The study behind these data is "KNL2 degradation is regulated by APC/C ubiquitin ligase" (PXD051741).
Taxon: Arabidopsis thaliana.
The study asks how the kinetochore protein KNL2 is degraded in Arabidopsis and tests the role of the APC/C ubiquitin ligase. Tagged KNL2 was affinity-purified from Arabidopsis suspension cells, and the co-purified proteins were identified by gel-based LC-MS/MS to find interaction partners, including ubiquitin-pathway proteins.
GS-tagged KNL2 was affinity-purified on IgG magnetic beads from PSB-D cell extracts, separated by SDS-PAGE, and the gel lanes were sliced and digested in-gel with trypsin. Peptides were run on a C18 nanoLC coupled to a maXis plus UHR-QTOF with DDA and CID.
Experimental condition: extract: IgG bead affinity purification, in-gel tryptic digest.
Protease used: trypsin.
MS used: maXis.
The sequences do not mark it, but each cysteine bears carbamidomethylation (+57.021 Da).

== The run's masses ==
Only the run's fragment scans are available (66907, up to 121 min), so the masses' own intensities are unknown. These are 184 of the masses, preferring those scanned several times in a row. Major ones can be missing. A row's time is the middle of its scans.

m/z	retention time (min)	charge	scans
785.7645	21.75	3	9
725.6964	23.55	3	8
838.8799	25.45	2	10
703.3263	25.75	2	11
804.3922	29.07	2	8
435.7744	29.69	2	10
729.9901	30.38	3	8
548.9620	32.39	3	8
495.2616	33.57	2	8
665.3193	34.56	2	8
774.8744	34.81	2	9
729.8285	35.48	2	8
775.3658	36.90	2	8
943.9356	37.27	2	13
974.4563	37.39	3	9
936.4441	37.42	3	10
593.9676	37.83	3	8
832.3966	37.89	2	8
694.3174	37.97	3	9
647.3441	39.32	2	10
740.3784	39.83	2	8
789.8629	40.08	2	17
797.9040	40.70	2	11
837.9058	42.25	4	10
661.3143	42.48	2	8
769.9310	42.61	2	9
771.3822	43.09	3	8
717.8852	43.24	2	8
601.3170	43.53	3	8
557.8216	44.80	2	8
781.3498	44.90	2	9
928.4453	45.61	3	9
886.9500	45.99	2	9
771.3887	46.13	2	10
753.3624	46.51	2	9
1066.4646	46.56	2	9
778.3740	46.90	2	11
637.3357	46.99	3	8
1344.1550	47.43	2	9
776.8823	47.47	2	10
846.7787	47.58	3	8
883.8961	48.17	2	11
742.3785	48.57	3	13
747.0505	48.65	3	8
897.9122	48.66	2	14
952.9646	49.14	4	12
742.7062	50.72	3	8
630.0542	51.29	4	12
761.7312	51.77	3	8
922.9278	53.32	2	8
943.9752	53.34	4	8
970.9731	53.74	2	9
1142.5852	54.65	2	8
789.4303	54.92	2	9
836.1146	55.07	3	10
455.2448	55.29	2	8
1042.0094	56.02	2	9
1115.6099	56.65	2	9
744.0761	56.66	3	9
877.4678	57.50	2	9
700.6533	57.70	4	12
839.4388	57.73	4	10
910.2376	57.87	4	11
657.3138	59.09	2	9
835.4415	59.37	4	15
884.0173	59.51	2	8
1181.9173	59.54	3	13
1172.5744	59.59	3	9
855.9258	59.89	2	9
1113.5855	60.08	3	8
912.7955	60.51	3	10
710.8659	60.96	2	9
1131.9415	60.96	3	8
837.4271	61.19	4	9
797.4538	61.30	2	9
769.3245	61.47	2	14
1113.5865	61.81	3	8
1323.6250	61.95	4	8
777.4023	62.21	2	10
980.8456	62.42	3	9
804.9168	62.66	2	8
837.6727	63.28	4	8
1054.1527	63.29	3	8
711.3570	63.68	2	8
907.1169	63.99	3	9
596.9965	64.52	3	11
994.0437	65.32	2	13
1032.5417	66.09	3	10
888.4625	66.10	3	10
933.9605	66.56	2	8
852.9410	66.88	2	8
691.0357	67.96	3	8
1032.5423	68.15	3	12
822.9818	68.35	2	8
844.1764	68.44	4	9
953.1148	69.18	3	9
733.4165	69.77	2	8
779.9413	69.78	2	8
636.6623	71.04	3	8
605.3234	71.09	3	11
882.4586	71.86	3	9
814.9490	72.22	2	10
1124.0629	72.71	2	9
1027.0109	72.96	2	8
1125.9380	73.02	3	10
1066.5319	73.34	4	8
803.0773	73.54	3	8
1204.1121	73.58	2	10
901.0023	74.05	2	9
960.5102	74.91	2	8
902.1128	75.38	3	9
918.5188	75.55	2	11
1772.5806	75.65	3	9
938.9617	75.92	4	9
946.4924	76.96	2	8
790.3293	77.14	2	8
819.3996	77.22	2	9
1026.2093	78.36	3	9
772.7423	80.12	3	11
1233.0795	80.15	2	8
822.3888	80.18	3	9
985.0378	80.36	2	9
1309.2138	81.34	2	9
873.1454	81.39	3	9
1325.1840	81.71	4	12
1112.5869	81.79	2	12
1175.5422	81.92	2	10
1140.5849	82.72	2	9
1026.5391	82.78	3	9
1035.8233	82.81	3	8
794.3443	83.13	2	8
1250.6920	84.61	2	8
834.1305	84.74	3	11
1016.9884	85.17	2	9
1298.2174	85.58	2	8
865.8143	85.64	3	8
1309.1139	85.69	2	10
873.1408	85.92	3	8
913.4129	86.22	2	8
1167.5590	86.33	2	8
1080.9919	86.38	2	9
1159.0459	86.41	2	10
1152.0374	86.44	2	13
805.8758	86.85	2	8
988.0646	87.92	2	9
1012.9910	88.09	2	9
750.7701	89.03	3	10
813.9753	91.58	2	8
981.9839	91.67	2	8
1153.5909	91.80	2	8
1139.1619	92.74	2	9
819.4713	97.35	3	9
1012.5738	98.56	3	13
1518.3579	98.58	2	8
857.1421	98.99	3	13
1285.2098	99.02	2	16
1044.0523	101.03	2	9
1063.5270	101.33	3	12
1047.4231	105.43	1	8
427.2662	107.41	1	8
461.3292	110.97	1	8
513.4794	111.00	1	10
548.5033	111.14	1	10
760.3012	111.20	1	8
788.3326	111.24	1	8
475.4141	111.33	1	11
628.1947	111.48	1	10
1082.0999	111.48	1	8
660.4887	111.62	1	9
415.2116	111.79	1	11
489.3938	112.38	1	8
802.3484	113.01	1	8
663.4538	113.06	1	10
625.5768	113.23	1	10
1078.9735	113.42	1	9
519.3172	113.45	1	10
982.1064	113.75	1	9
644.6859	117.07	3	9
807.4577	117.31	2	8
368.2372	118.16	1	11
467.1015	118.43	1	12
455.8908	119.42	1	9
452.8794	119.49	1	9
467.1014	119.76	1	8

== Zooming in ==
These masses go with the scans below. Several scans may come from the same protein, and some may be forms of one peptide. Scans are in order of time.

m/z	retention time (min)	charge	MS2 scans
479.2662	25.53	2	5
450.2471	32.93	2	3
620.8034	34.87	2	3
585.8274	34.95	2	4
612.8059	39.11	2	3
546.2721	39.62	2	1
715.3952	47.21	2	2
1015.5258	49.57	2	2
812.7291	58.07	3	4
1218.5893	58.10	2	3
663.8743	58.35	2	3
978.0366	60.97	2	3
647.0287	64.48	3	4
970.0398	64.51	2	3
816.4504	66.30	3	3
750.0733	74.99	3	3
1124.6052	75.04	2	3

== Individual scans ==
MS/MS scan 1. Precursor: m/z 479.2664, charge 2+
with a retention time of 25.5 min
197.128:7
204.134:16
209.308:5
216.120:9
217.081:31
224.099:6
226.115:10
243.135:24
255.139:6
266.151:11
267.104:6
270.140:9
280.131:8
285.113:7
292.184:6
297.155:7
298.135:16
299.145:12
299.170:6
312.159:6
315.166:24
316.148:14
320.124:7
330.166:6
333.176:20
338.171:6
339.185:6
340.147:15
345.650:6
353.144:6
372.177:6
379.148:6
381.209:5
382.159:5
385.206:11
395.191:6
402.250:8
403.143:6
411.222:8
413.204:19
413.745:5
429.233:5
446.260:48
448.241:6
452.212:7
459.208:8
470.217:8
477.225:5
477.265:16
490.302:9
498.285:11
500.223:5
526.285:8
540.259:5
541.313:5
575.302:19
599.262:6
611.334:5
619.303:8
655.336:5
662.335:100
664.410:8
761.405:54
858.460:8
Peak identities:
204.134  y2 +GK
333.176  y3 +E
446.260  y4 +L
575.302  y5 +E
662.335  y6 +S
761.405  y7 +V
381.209  y7^2
858.460  y8 +P
197.128  b2 +VP
315.166  y3-H2O
316.148  y3-NH3
429.233  y4-NH3
217.081  internal SE
243.135  internal EL
330.166  internal SEL
372.177  internal ELE
413.204  internal PVSE
459.208  internal SELE
526.285  internal PVSEL
Shortlist:
1. VPVSELEGK, probability 99%
From: Probable nucleoredoxin 1 (At1g60420, O80763)

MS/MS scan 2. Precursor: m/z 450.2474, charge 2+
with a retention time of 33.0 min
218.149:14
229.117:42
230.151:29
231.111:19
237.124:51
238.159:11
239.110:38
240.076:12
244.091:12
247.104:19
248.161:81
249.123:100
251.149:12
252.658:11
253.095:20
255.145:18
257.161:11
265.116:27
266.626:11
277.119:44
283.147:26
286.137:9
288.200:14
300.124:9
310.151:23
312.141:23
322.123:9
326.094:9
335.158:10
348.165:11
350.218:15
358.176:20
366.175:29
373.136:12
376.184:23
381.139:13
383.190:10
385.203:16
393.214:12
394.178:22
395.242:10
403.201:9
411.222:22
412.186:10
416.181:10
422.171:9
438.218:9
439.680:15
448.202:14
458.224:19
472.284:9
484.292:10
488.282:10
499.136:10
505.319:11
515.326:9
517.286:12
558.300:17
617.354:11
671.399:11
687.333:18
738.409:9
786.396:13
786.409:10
Peak identities:
248.161  y2 +TK
411.222  y3 +Y
558.300  y4 +F
687.333  y5 +E
786.409  y6 +V
230.151  y2-H2O
393.214  y3-H2O
Shortlist:
1. LVEFYTK, probability 85%
From: Probable nucleoredoxin 1 (At1g60420, O80763)

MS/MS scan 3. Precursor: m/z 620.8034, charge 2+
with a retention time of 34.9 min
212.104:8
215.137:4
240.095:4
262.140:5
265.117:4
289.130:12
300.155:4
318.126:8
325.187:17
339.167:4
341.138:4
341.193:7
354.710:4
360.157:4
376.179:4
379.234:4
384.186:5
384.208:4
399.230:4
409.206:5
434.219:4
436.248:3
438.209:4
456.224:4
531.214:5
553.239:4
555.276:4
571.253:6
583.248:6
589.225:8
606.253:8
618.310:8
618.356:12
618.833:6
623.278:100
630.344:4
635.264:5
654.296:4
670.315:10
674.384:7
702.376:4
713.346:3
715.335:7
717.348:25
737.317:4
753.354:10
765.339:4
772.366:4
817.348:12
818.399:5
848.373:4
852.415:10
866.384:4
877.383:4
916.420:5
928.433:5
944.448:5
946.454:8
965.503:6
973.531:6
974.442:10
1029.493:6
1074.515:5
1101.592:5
Peak identities:
341.193  y3 +HGK
456.224  y4 +D
571.253  y5 +D
670.315  y6 +V
817.348  y7 +M(ox)
916.420  y8 +V
1029.493  y9 +L
212.104  b2 +PN
325.187  b3 +L
438.209  y4-H2O
553.239  y5-H2O
753.354  y7-CH4SO
965.503  y9-CH4SO
Shortlist:
1. PNLVM(ox)VDDHGK, probability 99%
From: Probable nucleoredoxin 1 (At1g60420, O80763)

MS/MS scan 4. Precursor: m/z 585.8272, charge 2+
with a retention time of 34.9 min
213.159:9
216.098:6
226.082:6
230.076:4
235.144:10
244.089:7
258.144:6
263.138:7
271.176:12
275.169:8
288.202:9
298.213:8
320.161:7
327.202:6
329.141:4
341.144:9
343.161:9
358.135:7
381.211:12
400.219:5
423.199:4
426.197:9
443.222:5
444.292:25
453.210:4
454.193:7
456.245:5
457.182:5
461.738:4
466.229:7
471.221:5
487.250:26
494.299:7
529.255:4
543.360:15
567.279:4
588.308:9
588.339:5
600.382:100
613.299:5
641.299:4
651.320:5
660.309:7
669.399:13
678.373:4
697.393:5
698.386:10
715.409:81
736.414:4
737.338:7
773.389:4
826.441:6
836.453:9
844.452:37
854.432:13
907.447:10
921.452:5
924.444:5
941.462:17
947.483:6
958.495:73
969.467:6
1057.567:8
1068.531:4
Peak identities:
288.202  y2 +IR
444.292  y4 +GV
543.360  y5 +V
600.382  y6 +G
715.409  y7 +N(deam)
844.452  y8 +E
958.495  y9 +N
1057.567  y10 +V
213.159  b2 +LV
327.202  b3 +N
456.245  b4 +E
271.176  y2-NH3
698.386  y7-NH3
826.441  y8-H2O
941.462  y9-NH3
343.161  internal VNE
Shortlist:
1. LVNEN(deam)GVGVIR, probability 99%
From: Probable nucleoredoxin 1 (At1g60420, O80763)

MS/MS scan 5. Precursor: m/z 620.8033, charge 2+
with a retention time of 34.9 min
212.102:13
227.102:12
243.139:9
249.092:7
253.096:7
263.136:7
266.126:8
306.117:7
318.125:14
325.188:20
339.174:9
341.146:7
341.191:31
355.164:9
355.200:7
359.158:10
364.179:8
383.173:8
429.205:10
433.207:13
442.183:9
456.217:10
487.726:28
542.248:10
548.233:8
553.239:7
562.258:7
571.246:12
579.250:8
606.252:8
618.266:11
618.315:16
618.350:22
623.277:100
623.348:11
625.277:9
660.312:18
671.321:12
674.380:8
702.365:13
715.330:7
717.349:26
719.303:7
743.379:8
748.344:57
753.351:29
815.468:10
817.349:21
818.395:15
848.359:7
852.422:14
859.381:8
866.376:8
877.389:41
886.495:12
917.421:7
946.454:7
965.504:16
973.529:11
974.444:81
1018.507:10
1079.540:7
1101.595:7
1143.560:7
Same precursor as scan 3 and at about the same time. Shared peaks include scan 3's b2, b3, y3, y4, y5 and y7.
Peak identities:
341.191  y3 +HGK
456.217  y4 +D
571.246  y5 +D
817.349  y7 +M(ox)V
1143.560  y10 +NLV
212.102  b2 +PN
325.188  b3 +L
553.239  y5-H2O
753.351  y7-CH4SO
852.422  y8-CH4SO
965.504  y9-CH4SO
1079.540  y10-CH4SO
Shortlist:
1. PNLVM(ox)VDDHGK, probability 90%
From: Probable nucleoredoxin 1 (At1g60420, O80763)

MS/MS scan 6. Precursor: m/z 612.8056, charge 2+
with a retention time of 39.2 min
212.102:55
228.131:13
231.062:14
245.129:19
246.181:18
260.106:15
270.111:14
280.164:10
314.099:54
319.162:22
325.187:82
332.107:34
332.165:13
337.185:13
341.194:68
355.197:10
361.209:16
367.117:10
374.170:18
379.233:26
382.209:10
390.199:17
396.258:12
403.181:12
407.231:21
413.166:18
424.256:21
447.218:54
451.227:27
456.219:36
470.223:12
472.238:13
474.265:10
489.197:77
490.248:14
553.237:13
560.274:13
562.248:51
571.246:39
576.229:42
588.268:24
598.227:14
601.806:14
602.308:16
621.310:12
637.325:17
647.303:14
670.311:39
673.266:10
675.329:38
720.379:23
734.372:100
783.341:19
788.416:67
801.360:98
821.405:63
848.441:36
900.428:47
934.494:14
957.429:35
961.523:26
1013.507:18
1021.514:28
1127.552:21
Against scan 5, the neutral mass is about 16.00 Da lighter. Recurring here: that scan's b2, b3, y3, y4 and y5. Moved by the same mass: scan 5's y7 to 801.360, y10 to 1127.552.
Peak identities:
341.194  y3 +HGK
456.219  y4 +D
571.246  y5 +D
670.311  y6 +V
801.360  y7 +M
900.428  y8 +V
1013.507  y9 +L
1127.552  y10 +N
212.102  b2 +PN
325.187  b3 +L
424.256  b4 +V
553.237  y5-H2O
783.341  y7-H2O
407.231  b4-NH3
396.258  a4
Shortlist:
1. PNLVMVDDHGK, probability 99%
From: Probable nucleoredoxin 1 (At1g60420, O80763)

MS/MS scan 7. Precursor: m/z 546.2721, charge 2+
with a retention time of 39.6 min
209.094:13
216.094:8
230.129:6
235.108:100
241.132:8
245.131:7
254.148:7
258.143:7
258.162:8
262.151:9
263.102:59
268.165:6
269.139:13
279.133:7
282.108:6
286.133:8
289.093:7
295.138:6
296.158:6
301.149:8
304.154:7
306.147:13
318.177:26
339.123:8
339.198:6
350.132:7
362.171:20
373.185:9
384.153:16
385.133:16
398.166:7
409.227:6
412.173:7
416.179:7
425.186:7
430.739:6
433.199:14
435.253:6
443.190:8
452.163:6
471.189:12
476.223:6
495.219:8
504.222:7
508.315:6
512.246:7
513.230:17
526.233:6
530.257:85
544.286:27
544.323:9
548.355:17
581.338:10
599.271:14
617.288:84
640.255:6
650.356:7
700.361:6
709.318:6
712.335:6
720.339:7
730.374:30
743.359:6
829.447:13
Peak identities:
318.177  y3 +GNK
433.199  y4 +D
530.257  y5 +P
617.288  y6 +S
730.374  y7 +I
829.447  y8 +V
263.102  b2 +DF
362.171  b3 +V
301.149  y3-NH3
416.179  y4-NH3
512.246  y5-H2O
513.230  y5-NH3
235.108  a2
384.153  internal PDGN
Shortlist:
1. DFVISPDGNK, probability 99%
From: Probable nucleoredoxin 1 (At1g60420, O80763)

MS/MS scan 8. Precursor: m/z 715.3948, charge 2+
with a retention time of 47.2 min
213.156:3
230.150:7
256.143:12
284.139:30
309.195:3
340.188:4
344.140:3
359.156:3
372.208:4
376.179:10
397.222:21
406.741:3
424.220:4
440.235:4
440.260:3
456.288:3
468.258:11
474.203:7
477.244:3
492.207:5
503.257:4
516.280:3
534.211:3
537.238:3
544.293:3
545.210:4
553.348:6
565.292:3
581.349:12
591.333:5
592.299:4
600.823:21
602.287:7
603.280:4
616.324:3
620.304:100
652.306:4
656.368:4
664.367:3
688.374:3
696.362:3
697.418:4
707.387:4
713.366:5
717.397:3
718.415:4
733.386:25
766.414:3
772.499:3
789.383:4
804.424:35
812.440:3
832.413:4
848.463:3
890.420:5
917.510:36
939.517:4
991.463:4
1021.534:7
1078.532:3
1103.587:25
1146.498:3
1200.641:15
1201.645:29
Peak identities:
376.179  y3 +NDK
620.304  y5 +PF
733.386  y6 +L
804.424  y7 +A
917.510  y8 +L
1103.587  y9 +W
1200.641  y10 +P
600.823  y10^2
230.150  b2 +TK
359.156  y3-NH3
602.287  y5-H2O
603.280  y5-NH3
309.195  b3-H2O
256.143  internal PW-CO
284.139  internal PW
397.222  internal PWL
468.258  internal PWLA
Shortlist:
1. TKPWLALPFNDK, probability 99%
From: Probable nucleoredoxin 1 (At1g60420, O80763)

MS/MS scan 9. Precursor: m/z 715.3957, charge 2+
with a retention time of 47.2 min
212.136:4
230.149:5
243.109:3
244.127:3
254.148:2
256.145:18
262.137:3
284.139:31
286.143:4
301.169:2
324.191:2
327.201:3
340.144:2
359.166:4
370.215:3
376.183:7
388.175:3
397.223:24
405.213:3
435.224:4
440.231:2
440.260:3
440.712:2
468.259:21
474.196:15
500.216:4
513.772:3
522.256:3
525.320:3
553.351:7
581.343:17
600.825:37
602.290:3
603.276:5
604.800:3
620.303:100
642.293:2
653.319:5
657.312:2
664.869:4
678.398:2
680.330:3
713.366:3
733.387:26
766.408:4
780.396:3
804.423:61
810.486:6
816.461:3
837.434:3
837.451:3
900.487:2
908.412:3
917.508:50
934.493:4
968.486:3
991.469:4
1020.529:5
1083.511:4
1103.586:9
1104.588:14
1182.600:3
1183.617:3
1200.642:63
The same precursor as scan 8 and at about the same time. The peaks in common include that scan's y3, y5, y6, y7, y8, y9, y10 and y10^2.
Peak identities:
262.137  y2 +DK
376.183  y3 +N
620.303  y5 +PF
733.387  y6 +L
804.423  y7 +A
917.508  y8 +L
1103.586  y9 +W
1200.642  y10 +P
600.825  y10^2
664.869  y11^2 +K
230.149  b2 +TK
327.201  b3 +P
810.486  b7
244.127  y2-H2O
602.290  y5-H2O
603.276  y5-NH3
900.487  y8-NH3
1183.617  y10-NH3
212.136  b2-H2O
256.145  internal PW-CO
284.139  internal PW
397.223  internal PWL
468.259  internal PWLA
474.196  internal PFND
525.320  internal KPWL
581.343  internal PWLAL
678.398  internal PWLALP
Shortlist:
1. TKPWLALPFNDK, probability 99%
From: Probable nucleoredoxin 1 (At1g60420, O80763)

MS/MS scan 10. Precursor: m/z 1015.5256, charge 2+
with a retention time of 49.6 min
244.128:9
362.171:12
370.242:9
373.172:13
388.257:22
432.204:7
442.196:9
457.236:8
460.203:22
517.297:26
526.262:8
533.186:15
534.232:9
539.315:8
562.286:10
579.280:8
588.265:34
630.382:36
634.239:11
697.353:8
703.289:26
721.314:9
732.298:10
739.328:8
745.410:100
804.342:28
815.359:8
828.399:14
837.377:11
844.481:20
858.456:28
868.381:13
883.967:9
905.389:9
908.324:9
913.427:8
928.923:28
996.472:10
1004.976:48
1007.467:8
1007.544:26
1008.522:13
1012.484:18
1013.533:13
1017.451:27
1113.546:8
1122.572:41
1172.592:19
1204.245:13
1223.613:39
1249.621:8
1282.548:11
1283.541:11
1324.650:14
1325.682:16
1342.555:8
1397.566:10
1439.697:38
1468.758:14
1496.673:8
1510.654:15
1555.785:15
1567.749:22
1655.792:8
Against scan 7, this peptide measures about 938.51 Da heavier. The peaks in common include scan 7's b3. Moved by the same mass: scan 7's y5 to 1468.758 (y14 here), y6 to 1555.785 (y15 here).
Peak identities:
858.456  y8
1468.758  y14
1555.785  y15 +S
362.171  b3 +DFV
562.286  b5 +IS
1172.592  b11
457.236  b4-H2O
1567.749  b15-NH3
Shortlist:
1. DFVISPDGNKVPVSELEGK, probability 60%
From: Probable nucleoredoxin 1 (At1g60420, O80763), if the peptide is right
Probable co-eluting peptide: AVSDSQDTTDYVDLEQLK/2 at m/z 1013.98, with b4 373.172, y3 388.257, b5 460.203, y4 517.297, y5 630.382, b7 703.289, y6 745.410, y7 844.481, y8 1007.544, y9 1122.572, y10 1223.613, b12 1282.548, b13 1397.566, b14 1510.654

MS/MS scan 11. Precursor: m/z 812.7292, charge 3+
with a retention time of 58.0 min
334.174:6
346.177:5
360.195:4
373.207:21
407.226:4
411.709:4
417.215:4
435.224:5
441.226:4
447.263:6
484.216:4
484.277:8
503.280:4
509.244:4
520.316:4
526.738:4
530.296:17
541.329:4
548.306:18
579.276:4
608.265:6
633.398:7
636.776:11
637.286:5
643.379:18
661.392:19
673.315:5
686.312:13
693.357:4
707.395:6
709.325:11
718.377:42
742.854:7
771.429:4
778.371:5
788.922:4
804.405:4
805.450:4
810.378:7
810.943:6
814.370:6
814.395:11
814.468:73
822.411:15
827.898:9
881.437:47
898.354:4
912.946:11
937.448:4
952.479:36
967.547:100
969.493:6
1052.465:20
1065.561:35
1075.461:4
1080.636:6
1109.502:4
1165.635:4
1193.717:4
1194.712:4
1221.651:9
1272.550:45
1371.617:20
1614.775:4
Peak identities:
373.207  y3 +PEK
718.377  y6 +PFT
881.437  y7 +Y
441.226  y7^2
952.479  y8 +A
1065.561  y9 +L
1221.651  y11 +GV
1614.775  y14 +DDY
509.244  b5
709.325  b7 +EA
822.411  b8 +I
411.709  b8^2
1052.465  b10 +DD
526.738  b10^2
608.265  b11^2 +Y
1272.550  b12 +G
636.776  b12^2
1371.617  b13 +V
686.312  b13^2
742.854  b14^2 +L
778.371  b15^2 +A
804.405  b8-H2O
346.177  internal PFT
447.263  internal VLAY
Shortlist:
1. HSNVAEAIDDYGVLAYPFTPEK, probability 99%
From: Probable nucleoredoxin 1 (At1g60420, O80763)

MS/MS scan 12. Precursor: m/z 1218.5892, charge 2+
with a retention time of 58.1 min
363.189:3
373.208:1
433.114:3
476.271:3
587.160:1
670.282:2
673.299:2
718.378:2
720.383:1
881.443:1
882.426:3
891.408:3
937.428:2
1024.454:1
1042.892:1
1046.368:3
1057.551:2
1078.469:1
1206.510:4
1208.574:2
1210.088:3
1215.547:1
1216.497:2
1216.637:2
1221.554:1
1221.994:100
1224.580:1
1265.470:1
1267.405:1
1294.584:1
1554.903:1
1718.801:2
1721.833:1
The same neutral mass as scan 11, in a different charge state and at about the same time. Recurring here: scan 11's y3, y6 and y7.
Peak identities:
373.208  y3 +PEK
718.378  y6 +PFT
881.443  y7 +Y
937.428  b9
1718.801  b16
1210.088  parent-NH3^2
Shortlist:
1. HSNVAEAIDDYGVLAYPFTPEK, probability 60%
From: Probable nucleoredoxin 1 (At1g60420, O80763), if the peptide is right

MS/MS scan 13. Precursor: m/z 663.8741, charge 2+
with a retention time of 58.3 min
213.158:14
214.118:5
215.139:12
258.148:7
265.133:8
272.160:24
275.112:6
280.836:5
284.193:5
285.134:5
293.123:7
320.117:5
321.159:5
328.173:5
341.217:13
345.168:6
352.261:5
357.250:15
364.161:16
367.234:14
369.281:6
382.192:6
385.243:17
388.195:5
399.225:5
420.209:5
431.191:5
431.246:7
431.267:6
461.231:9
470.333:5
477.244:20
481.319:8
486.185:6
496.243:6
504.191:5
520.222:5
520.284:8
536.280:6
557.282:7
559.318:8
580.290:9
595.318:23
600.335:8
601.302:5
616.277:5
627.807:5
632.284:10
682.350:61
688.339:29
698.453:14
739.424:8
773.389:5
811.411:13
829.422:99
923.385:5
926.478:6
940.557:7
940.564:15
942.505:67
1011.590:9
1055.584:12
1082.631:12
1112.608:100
Peak identities:
595.318  y5
682.350  y6 +S
829.422  y7 +F
942.505  y8 +L
1055.584  y9 +L
1112.608  y10 +G
215.139  b2 +TI
272.160  b3 +G
385.243  b4 +L
321.159  y2-NH3
811.411  y7-H2O
367.234  b4-H2O
357.250  a4
431.267  internal GLLF
Shortlist:
1. TIGLLFSVASYR, probability 99%
From: Probable nucleoredoxin 1 (At1g60420, O80763)

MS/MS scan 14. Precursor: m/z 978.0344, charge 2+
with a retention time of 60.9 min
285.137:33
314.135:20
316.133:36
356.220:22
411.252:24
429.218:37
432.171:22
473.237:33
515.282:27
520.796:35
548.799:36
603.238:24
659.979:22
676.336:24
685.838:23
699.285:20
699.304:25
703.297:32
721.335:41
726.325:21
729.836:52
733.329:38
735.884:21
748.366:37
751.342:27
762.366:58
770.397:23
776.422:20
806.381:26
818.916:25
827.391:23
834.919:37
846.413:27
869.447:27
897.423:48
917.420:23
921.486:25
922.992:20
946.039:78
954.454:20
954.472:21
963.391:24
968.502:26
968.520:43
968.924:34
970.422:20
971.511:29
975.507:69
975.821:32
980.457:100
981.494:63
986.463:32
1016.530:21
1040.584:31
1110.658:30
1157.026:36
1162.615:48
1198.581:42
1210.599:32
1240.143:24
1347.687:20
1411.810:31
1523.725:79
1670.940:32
Peak identities:
473.237  y5
1670.940  y16
285.137  b2 +HF
432.171  b3 +M(ox)
733.329  b6 +LST
846.413  b7 +L
946.039  parent-CH4SO^2
Shortlist:
1. HFM(ox)LSTLPTLVILGPDGK, probability 90%
From: Probable nucleoredoxin 1 (At1g60420, O80763)

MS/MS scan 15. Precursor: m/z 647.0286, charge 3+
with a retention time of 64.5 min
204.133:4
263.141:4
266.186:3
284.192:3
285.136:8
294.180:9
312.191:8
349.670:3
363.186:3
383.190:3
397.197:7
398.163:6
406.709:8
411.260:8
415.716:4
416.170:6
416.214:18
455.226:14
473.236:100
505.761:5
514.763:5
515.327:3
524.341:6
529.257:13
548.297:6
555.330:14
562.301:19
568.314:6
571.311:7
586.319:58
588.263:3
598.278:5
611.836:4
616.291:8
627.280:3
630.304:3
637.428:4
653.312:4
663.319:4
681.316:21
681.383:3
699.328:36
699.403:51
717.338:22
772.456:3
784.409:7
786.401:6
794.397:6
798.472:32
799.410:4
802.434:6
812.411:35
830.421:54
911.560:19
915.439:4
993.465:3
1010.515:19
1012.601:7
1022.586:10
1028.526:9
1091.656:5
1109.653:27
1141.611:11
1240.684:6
Against scan 14, the neutral mass is about 15.99 Da lighter. The peaks in common include scan 14's b2 and y5. Moved by the same mass: scan 14's b3 to 416.170, b6 to 717.338, b7 to 830.421.
Peak identities:
204.133  y2 +GK
416.214  y4 +PD
473.236  y5 +G
586.319  y6 +L
699.403  y7 +I
798.472  y8 +V
911.560  y9 +L
1012.601  y10 +T
1109.653  y11 +P
555.330  y11^2
285.136  b2 +HF
416.170  b3 +M
529.257  b4 +L
616.291  b5 +S
717.338  b6 +T
830.421  b7 +L
415.716  b7^2
1028.526  b9 +PT
514.763  b9^2
1141.611  b10 +L
571.311  b10^2
1240.684  b11 +V
455.226  y5-H2O
568.314  y6-H2O
681.383  y7-H2O
1091.656  y11-H2O
398.163  b3-H2O
598.278  b5-H2O
699.328  b6-H2O
812.411  b7-H2O
406.709  b7-H2O^2
1010.515  b9-H2O
505.761  b9-H2O^2
562.301  b10-H2O^2
611.836  b11-H2O^2
294.180  internal TLP-H2O
312.191  internal TLP
383.190  internal LGPD
411.260  internal PTLV
524.341  internal PTLVI
637.428  internal PTLVIL
Shortlist:
1. HFMLSTLPTLVILGPDGK, probability 99%
From: Probable nucleoredoxin 1 (At1g60420, O80763)

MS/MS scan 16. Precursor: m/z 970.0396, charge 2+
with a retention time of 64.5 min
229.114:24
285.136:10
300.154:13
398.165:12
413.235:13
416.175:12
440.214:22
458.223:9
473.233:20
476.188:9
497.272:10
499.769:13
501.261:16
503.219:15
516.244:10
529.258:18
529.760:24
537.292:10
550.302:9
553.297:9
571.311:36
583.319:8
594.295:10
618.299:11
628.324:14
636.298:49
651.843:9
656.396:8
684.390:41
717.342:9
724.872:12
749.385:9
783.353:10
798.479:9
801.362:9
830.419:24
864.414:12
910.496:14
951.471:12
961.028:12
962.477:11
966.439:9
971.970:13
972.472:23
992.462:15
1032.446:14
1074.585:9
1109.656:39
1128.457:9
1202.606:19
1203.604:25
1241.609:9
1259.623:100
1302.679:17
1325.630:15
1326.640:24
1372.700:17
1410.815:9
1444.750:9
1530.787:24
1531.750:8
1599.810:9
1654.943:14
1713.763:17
Same neutral mass as scan 15, at another charge and at about the same time. Shared peaks include scan 15's b3, b4, b6, b7, b10^2, y5, y8 and y11.
Peak identities:
473.233  y5
798.479  y8 +VIL
1109.656  y11 +PTL
1410.815  y14 +STL
1654.943  y16 +ML
285.136  b2 +HF
416.175  b3 +M
529.258  b4 +L
717.342  b6 +ST
830.419  b7 +L
571.311  b10^2 +PTL
398.165  b3-H2O
501.261  a4
961.028  parent-H2O^2
Shortlist:
1. HFMLSTLPTLVILGPDGK, probability 90%
From: Probable nucleoredoxin 1 (At1g60420, O80763)

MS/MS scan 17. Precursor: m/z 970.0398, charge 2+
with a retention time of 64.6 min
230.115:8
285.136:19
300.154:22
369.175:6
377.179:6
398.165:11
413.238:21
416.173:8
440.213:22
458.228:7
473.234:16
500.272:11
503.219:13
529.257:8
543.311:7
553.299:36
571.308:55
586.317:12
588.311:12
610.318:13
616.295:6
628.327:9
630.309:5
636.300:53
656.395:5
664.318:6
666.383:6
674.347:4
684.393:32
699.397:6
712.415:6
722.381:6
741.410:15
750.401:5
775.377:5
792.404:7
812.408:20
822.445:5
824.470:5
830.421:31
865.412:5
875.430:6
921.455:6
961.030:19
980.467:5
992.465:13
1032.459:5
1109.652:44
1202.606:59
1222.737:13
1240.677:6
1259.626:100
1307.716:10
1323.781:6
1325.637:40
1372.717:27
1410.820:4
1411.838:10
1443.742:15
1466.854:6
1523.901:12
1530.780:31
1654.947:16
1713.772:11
The same precursor as scan 16 and at about the same time. The peaks in common include that scan's b3, b4, b7, b10^2, y5, y11, y14 and y16.
Peak identities:
473.234  y5
586.317  y6 +L
699.397  y7 +I
1109.652  y11
1222.737  y12 +L
1323.781  y13 +T
1410.820  y14 +S
1523.901  y15 +L
1654.947  y16 +M
285.136  b2 +HF
416.173  b3 +M
529.257  b4 +L
616.295  b5 +S
830.421  b7 +TL
571.308  b10^2 +PTL
1240.677  b11 +V
1466.854  b13 +IL
398.165  b3-H2O
812.408  b7-H2O
961.030  parent-H2O^2
413.238  internal TLPT
Shortlist:
1. HFMLSTLPTLVILGPDGK, probability 99%
From: Probable nucleoredoxin 1 (At1g60420, O80763)

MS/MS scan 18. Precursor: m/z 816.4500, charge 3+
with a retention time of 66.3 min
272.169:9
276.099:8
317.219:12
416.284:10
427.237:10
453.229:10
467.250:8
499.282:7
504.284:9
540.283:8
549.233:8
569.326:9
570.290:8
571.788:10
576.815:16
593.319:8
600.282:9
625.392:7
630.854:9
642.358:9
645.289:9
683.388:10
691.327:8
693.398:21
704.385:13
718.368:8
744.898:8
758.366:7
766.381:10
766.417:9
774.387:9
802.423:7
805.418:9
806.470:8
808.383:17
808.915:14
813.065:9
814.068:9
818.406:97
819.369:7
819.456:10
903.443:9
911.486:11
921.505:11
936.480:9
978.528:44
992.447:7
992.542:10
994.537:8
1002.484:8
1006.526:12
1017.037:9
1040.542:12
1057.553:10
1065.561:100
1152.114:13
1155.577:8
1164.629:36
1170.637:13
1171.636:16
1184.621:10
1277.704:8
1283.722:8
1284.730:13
Peak identities:
317.219  y3 +LGK
416.284  y4 +V
693.398  y6 +NY
806.470  y7 +L
921.505  y8 +D
978.528  y9 +G
1065.561  y10 +S
1164.629  y11 +V
1277.704  y12 +L
499.282  b5
1057.553  b10
1170.637  b11 +L
1283.722  b12 +L
642.358  b12^2
630.854  y12-NH3^2
1040.542  b10-NH3
576.815  b11-H2O^2
683.388  b13-NH3^2
1171.636  b11 M+1
1284.730  b12 M+1
Shortlist:
1. AKVEAQTLESLLVSGDLNYVLGK, probability 99%
From: Probable nucleoredoxin 1 (At1g60420, O80763)

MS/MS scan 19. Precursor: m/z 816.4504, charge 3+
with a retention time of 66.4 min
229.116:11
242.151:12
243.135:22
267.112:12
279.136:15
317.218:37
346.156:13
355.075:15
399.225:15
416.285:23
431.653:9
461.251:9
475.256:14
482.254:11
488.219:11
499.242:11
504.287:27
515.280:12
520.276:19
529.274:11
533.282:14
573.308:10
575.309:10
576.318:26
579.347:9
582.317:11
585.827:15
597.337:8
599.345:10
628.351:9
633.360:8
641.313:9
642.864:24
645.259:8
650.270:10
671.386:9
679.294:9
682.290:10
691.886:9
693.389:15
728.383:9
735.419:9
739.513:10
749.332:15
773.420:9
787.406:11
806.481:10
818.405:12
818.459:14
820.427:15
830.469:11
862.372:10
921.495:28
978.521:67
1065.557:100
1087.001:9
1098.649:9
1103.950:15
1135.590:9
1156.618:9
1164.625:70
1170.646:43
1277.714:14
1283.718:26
Same precursor as scan 18 and at about the same time. The peaks in common include scan 18's y4, y6, y7, y8, y9, y10, y11 and y12.
Peak identities:
317.218  y3 +LGK
416.285  y4 +V
579.347  y5 +Y
693.389  y6 +N
806.481  y7 +L
921.495  y8 +D
461.251  y8^2
978.521  y9 +G
1065.557  y10 +S
533.282  y10^2
1164.625  y11 +V
1277.714  y12 +L
728.383  b7
529.274  b10^2 +LES
1170.646  b11 +L
585.827  b11^2
1283.718  b12 +L
691.886  b13^2 +V
735.419  b14^2 +S
482.254  b5-NH3
520.276  b10-H2O^2
633.360  b12-H2O^2
229.116  internal VE
243.135  internal LE
Shortlist:
1. AKVEAQTLESLLVSGDLNYVLGK, probability 99%
From: Probable nucleoredoxin 1 (At1g60420, O80763)

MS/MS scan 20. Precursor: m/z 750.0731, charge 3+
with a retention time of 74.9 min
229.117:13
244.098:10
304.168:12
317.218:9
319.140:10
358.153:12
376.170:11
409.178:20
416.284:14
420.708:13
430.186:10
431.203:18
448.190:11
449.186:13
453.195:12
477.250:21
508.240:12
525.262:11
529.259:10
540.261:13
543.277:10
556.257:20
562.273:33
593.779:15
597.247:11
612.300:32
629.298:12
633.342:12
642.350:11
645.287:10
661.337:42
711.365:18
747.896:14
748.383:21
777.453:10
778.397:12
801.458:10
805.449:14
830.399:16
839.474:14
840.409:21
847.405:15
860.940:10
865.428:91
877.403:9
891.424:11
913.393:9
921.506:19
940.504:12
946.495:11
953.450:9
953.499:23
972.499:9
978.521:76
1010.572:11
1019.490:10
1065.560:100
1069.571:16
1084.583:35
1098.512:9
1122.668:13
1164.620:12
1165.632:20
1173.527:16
Against scan 18, the neutral mass is about 199.13 Da lighter. Shared peaks include scan 18's y3, y4, y8, y9, y10 and y11. Moved by the same mass: that scan's b12 to 1084.583 (b10 here).
Peak identities:
317.218  y3 +LGK
416.284  y4 +V
921.506  y8
978.521  y9 +G
1065.560  y10 +S
1164.620  y11 +V
229.117  b2 +VE
529.259  b5 +AQT
642.350  b6 +L
1084.583  b10
840.409  b8-H2O
953.499  b9-H2O
1165.632  b11-H2O
Shortlist:
1. VEAQTLESLLVSGDLNYVLGK, probability 90%
From: Probable nucleoredoxin 1 (At1g60420, O80763)

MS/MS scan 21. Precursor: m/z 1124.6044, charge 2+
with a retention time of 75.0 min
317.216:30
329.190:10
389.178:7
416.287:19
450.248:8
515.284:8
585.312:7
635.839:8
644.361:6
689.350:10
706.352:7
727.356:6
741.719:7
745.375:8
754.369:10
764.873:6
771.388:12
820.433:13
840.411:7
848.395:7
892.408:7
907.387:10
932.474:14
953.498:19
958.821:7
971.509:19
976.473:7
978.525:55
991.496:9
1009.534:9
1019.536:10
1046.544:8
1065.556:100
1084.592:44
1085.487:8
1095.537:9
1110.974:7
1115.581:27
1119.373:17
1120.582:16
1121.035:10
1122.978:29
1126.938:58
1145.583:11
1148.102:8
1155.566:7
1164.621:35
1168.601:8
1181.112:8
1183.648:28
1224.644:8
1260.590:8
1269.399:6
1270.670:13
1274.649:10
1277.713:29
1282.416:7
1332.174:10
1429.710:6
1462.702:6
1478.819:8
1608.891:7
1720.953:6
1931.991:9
Same neutral mass as scan 20, at another charge and at about the same time. Shared peaks include scan 20's b10, y3, y4, y9, y10 and y11.
Peak identities:
317.216  y3 +LGK
416.287  y4 +V
978.525  y9
1065.556  y10 +S
1164.621  y11 +V
1277.713  y12 +L
771.388  b7
971.509  b9 +SL
1084.592  b10 +L
1183.648  b11 +V
1270.670  b12 +S
1931.991  b18
754.369  b7-NH3
840.411  b8-H2O
953.498  b9-H2O
1115.581  parent-H2O^2
Shortlist:
1. VEAQTLESLLVSGDLNYVLGK, probability 90%
From: Probable nucleoredoxin 1 (At1g60420, O80763)

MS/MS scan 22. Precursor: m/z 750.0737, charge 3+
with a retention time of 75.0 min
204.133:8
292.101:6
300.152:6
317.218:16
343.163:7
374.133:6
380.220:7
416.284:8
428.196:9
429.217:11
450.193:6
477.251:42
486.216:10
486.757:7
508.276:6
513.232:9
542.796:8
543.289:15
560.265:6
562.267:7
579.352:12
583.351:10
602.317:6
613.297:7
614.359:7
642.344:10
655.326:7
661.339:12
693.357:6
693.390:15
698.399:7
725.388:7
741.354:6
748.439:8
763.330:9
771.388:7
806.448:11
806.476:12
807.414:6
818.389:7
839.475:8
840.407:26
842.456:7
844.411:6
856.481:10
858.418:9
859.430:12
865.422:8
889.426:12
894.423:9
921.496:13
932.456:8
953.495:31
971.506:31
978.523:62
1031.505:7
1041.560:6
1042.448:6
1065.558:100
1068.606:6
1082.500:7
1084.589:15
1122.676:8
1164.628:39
The same precursor as scan 20 and at about the same time. Shared peaks include that scan's b6, b10, y3, y4, y8, y9, y10 and y11.
Peak identities:
204.133  y2 +GK
317.218  y3 +L
416.284  y4 +V
579.352  y5 +Y
693.390  y6 +N
806.476  y7 +L
921.496  y8 +D
978.523  y9 +G
1065.558  y10 +S
1164.628  y11 +V
300.152  b3 +VEA
642.344  b6 +QTL
771.388  b7 +E
858.418  b8 +S
971.506  b9 +L
1084.589  b10 +L
840.407  b8-H2O
953.495  b9-H2O
343.163  internal DLN
Shortlist:
1. VEAQTLESLLVSGDLNYVLGK, probability 99%
From: Probable nucleoredoxin 1 (At1g60420, O80763)

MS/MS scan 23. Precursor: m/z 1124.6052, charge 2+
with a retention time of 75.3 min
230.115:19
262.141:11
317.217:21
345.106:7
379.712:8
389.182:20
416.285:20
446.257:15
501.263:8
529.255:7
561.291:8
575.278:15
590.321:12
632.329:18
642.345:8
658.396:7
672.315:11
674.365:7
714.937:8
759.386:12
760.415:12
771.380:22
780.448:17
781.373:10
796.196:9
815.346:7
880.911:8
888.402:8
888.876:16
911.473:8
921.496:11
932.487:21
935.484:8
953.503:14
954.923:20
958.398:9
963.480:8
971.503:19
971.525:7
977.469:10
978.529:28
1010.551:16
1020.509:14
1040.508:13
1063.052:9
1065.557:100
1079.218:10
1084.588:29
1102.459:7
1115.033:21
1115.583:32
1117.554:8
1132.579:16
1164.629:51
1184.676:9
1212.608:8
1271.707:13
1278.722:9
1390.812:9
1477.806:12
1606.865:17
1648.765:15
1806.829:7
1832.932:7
The same precursor as scan 21 and at about the same time. Recurring here: scan 21's b7, b9, b10, y3, y4, y9, y10 and y11.
Peak identities:
317.217  y3 +LGK
416.285  y4 +V
921.496  y8
978.529  y9 +G
1065.557  y10 +S
1164.629  y11 +V
1390.812  y13 +LL
1477.806  y14 +S
1606.865  y15 +E
1010.551  y19^2
529.255  b5
642.345  b6 +L
771.380  b7 +E
971.503  b9 +SL
1084.588  b10 +L
1832.932  b17
953.503  b9-H2O
501.263  a5
1115.583  parent-H2O^2
230.115  internal QT
Shortlist:
1. VEAQTLESLLVSGDLNYVLGK, probability 99%
From: Probable nucleoredoxin 1 (At1g60420, O80763)

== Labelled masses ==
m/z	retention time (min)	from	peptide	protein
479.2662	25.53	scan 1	VPVSELEGK	At1g60420
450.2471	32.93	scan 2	LVEFYTK	At1g60420
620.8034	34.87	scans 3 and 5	PNLVM(ox)VDDHGK	At1g60420
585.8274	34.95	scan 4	LVNEN(deam)GVGVIR	At1g60420
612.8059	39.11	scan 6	PNLVMVDDHGK	At1g60420
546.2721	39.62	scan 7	DFVISPDGNK	At1g60420
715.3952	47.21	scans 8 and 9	TKPWLALPFNDK	At1g60420
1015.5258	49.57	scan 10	DFVISPDGNKVPVSELEGK (uncertain)	At1g60420, if the peptide is right
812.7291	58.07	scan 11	HSNVAEAIDDYGVLAYPFTPEK	At1g60420
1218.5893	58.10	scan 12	HSNVAEAIDDYGVLAYPFTPEK (uncertain)	At1g60420, if the peptide is right
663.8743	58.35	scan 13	TIGLLFSVASYR	At1g60420
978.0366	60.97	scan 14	HFM(ox)LSTLPTLVILGPDGK	At1g60420
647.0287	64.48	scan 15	HFMLSTLPTLVILGPDGK	At1g60420
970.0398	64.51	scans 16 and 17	HFMLSTLPTLVILGPDGK	At1g60420
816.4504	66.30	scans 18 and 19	AKVEAQTLESLLVSGDLNYVLGK	At1g60420
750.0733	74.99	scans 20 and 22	VEAQTLESLLVSGDLNYVLGK	At1g60420
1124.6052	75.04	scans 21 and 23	VEAQTLESLLVSGDLNYVLGK	At1g60420

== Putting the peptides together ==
- Scans 1, 2, 3, 4, 5, 6, 7, 8, 9, 11, 13, 14, 15, 16, 17, 18, 19, 20, 21, 22 and 23: 11 peptides of Probable nucleoredoxin 1 (At1g60420, O80763). These scans cover residues 125-146, 186-216, 225-231, 259-270, 278-295, 298-319 and 329-351 of its 578 residues. Scans 10 and 12 may belong here too.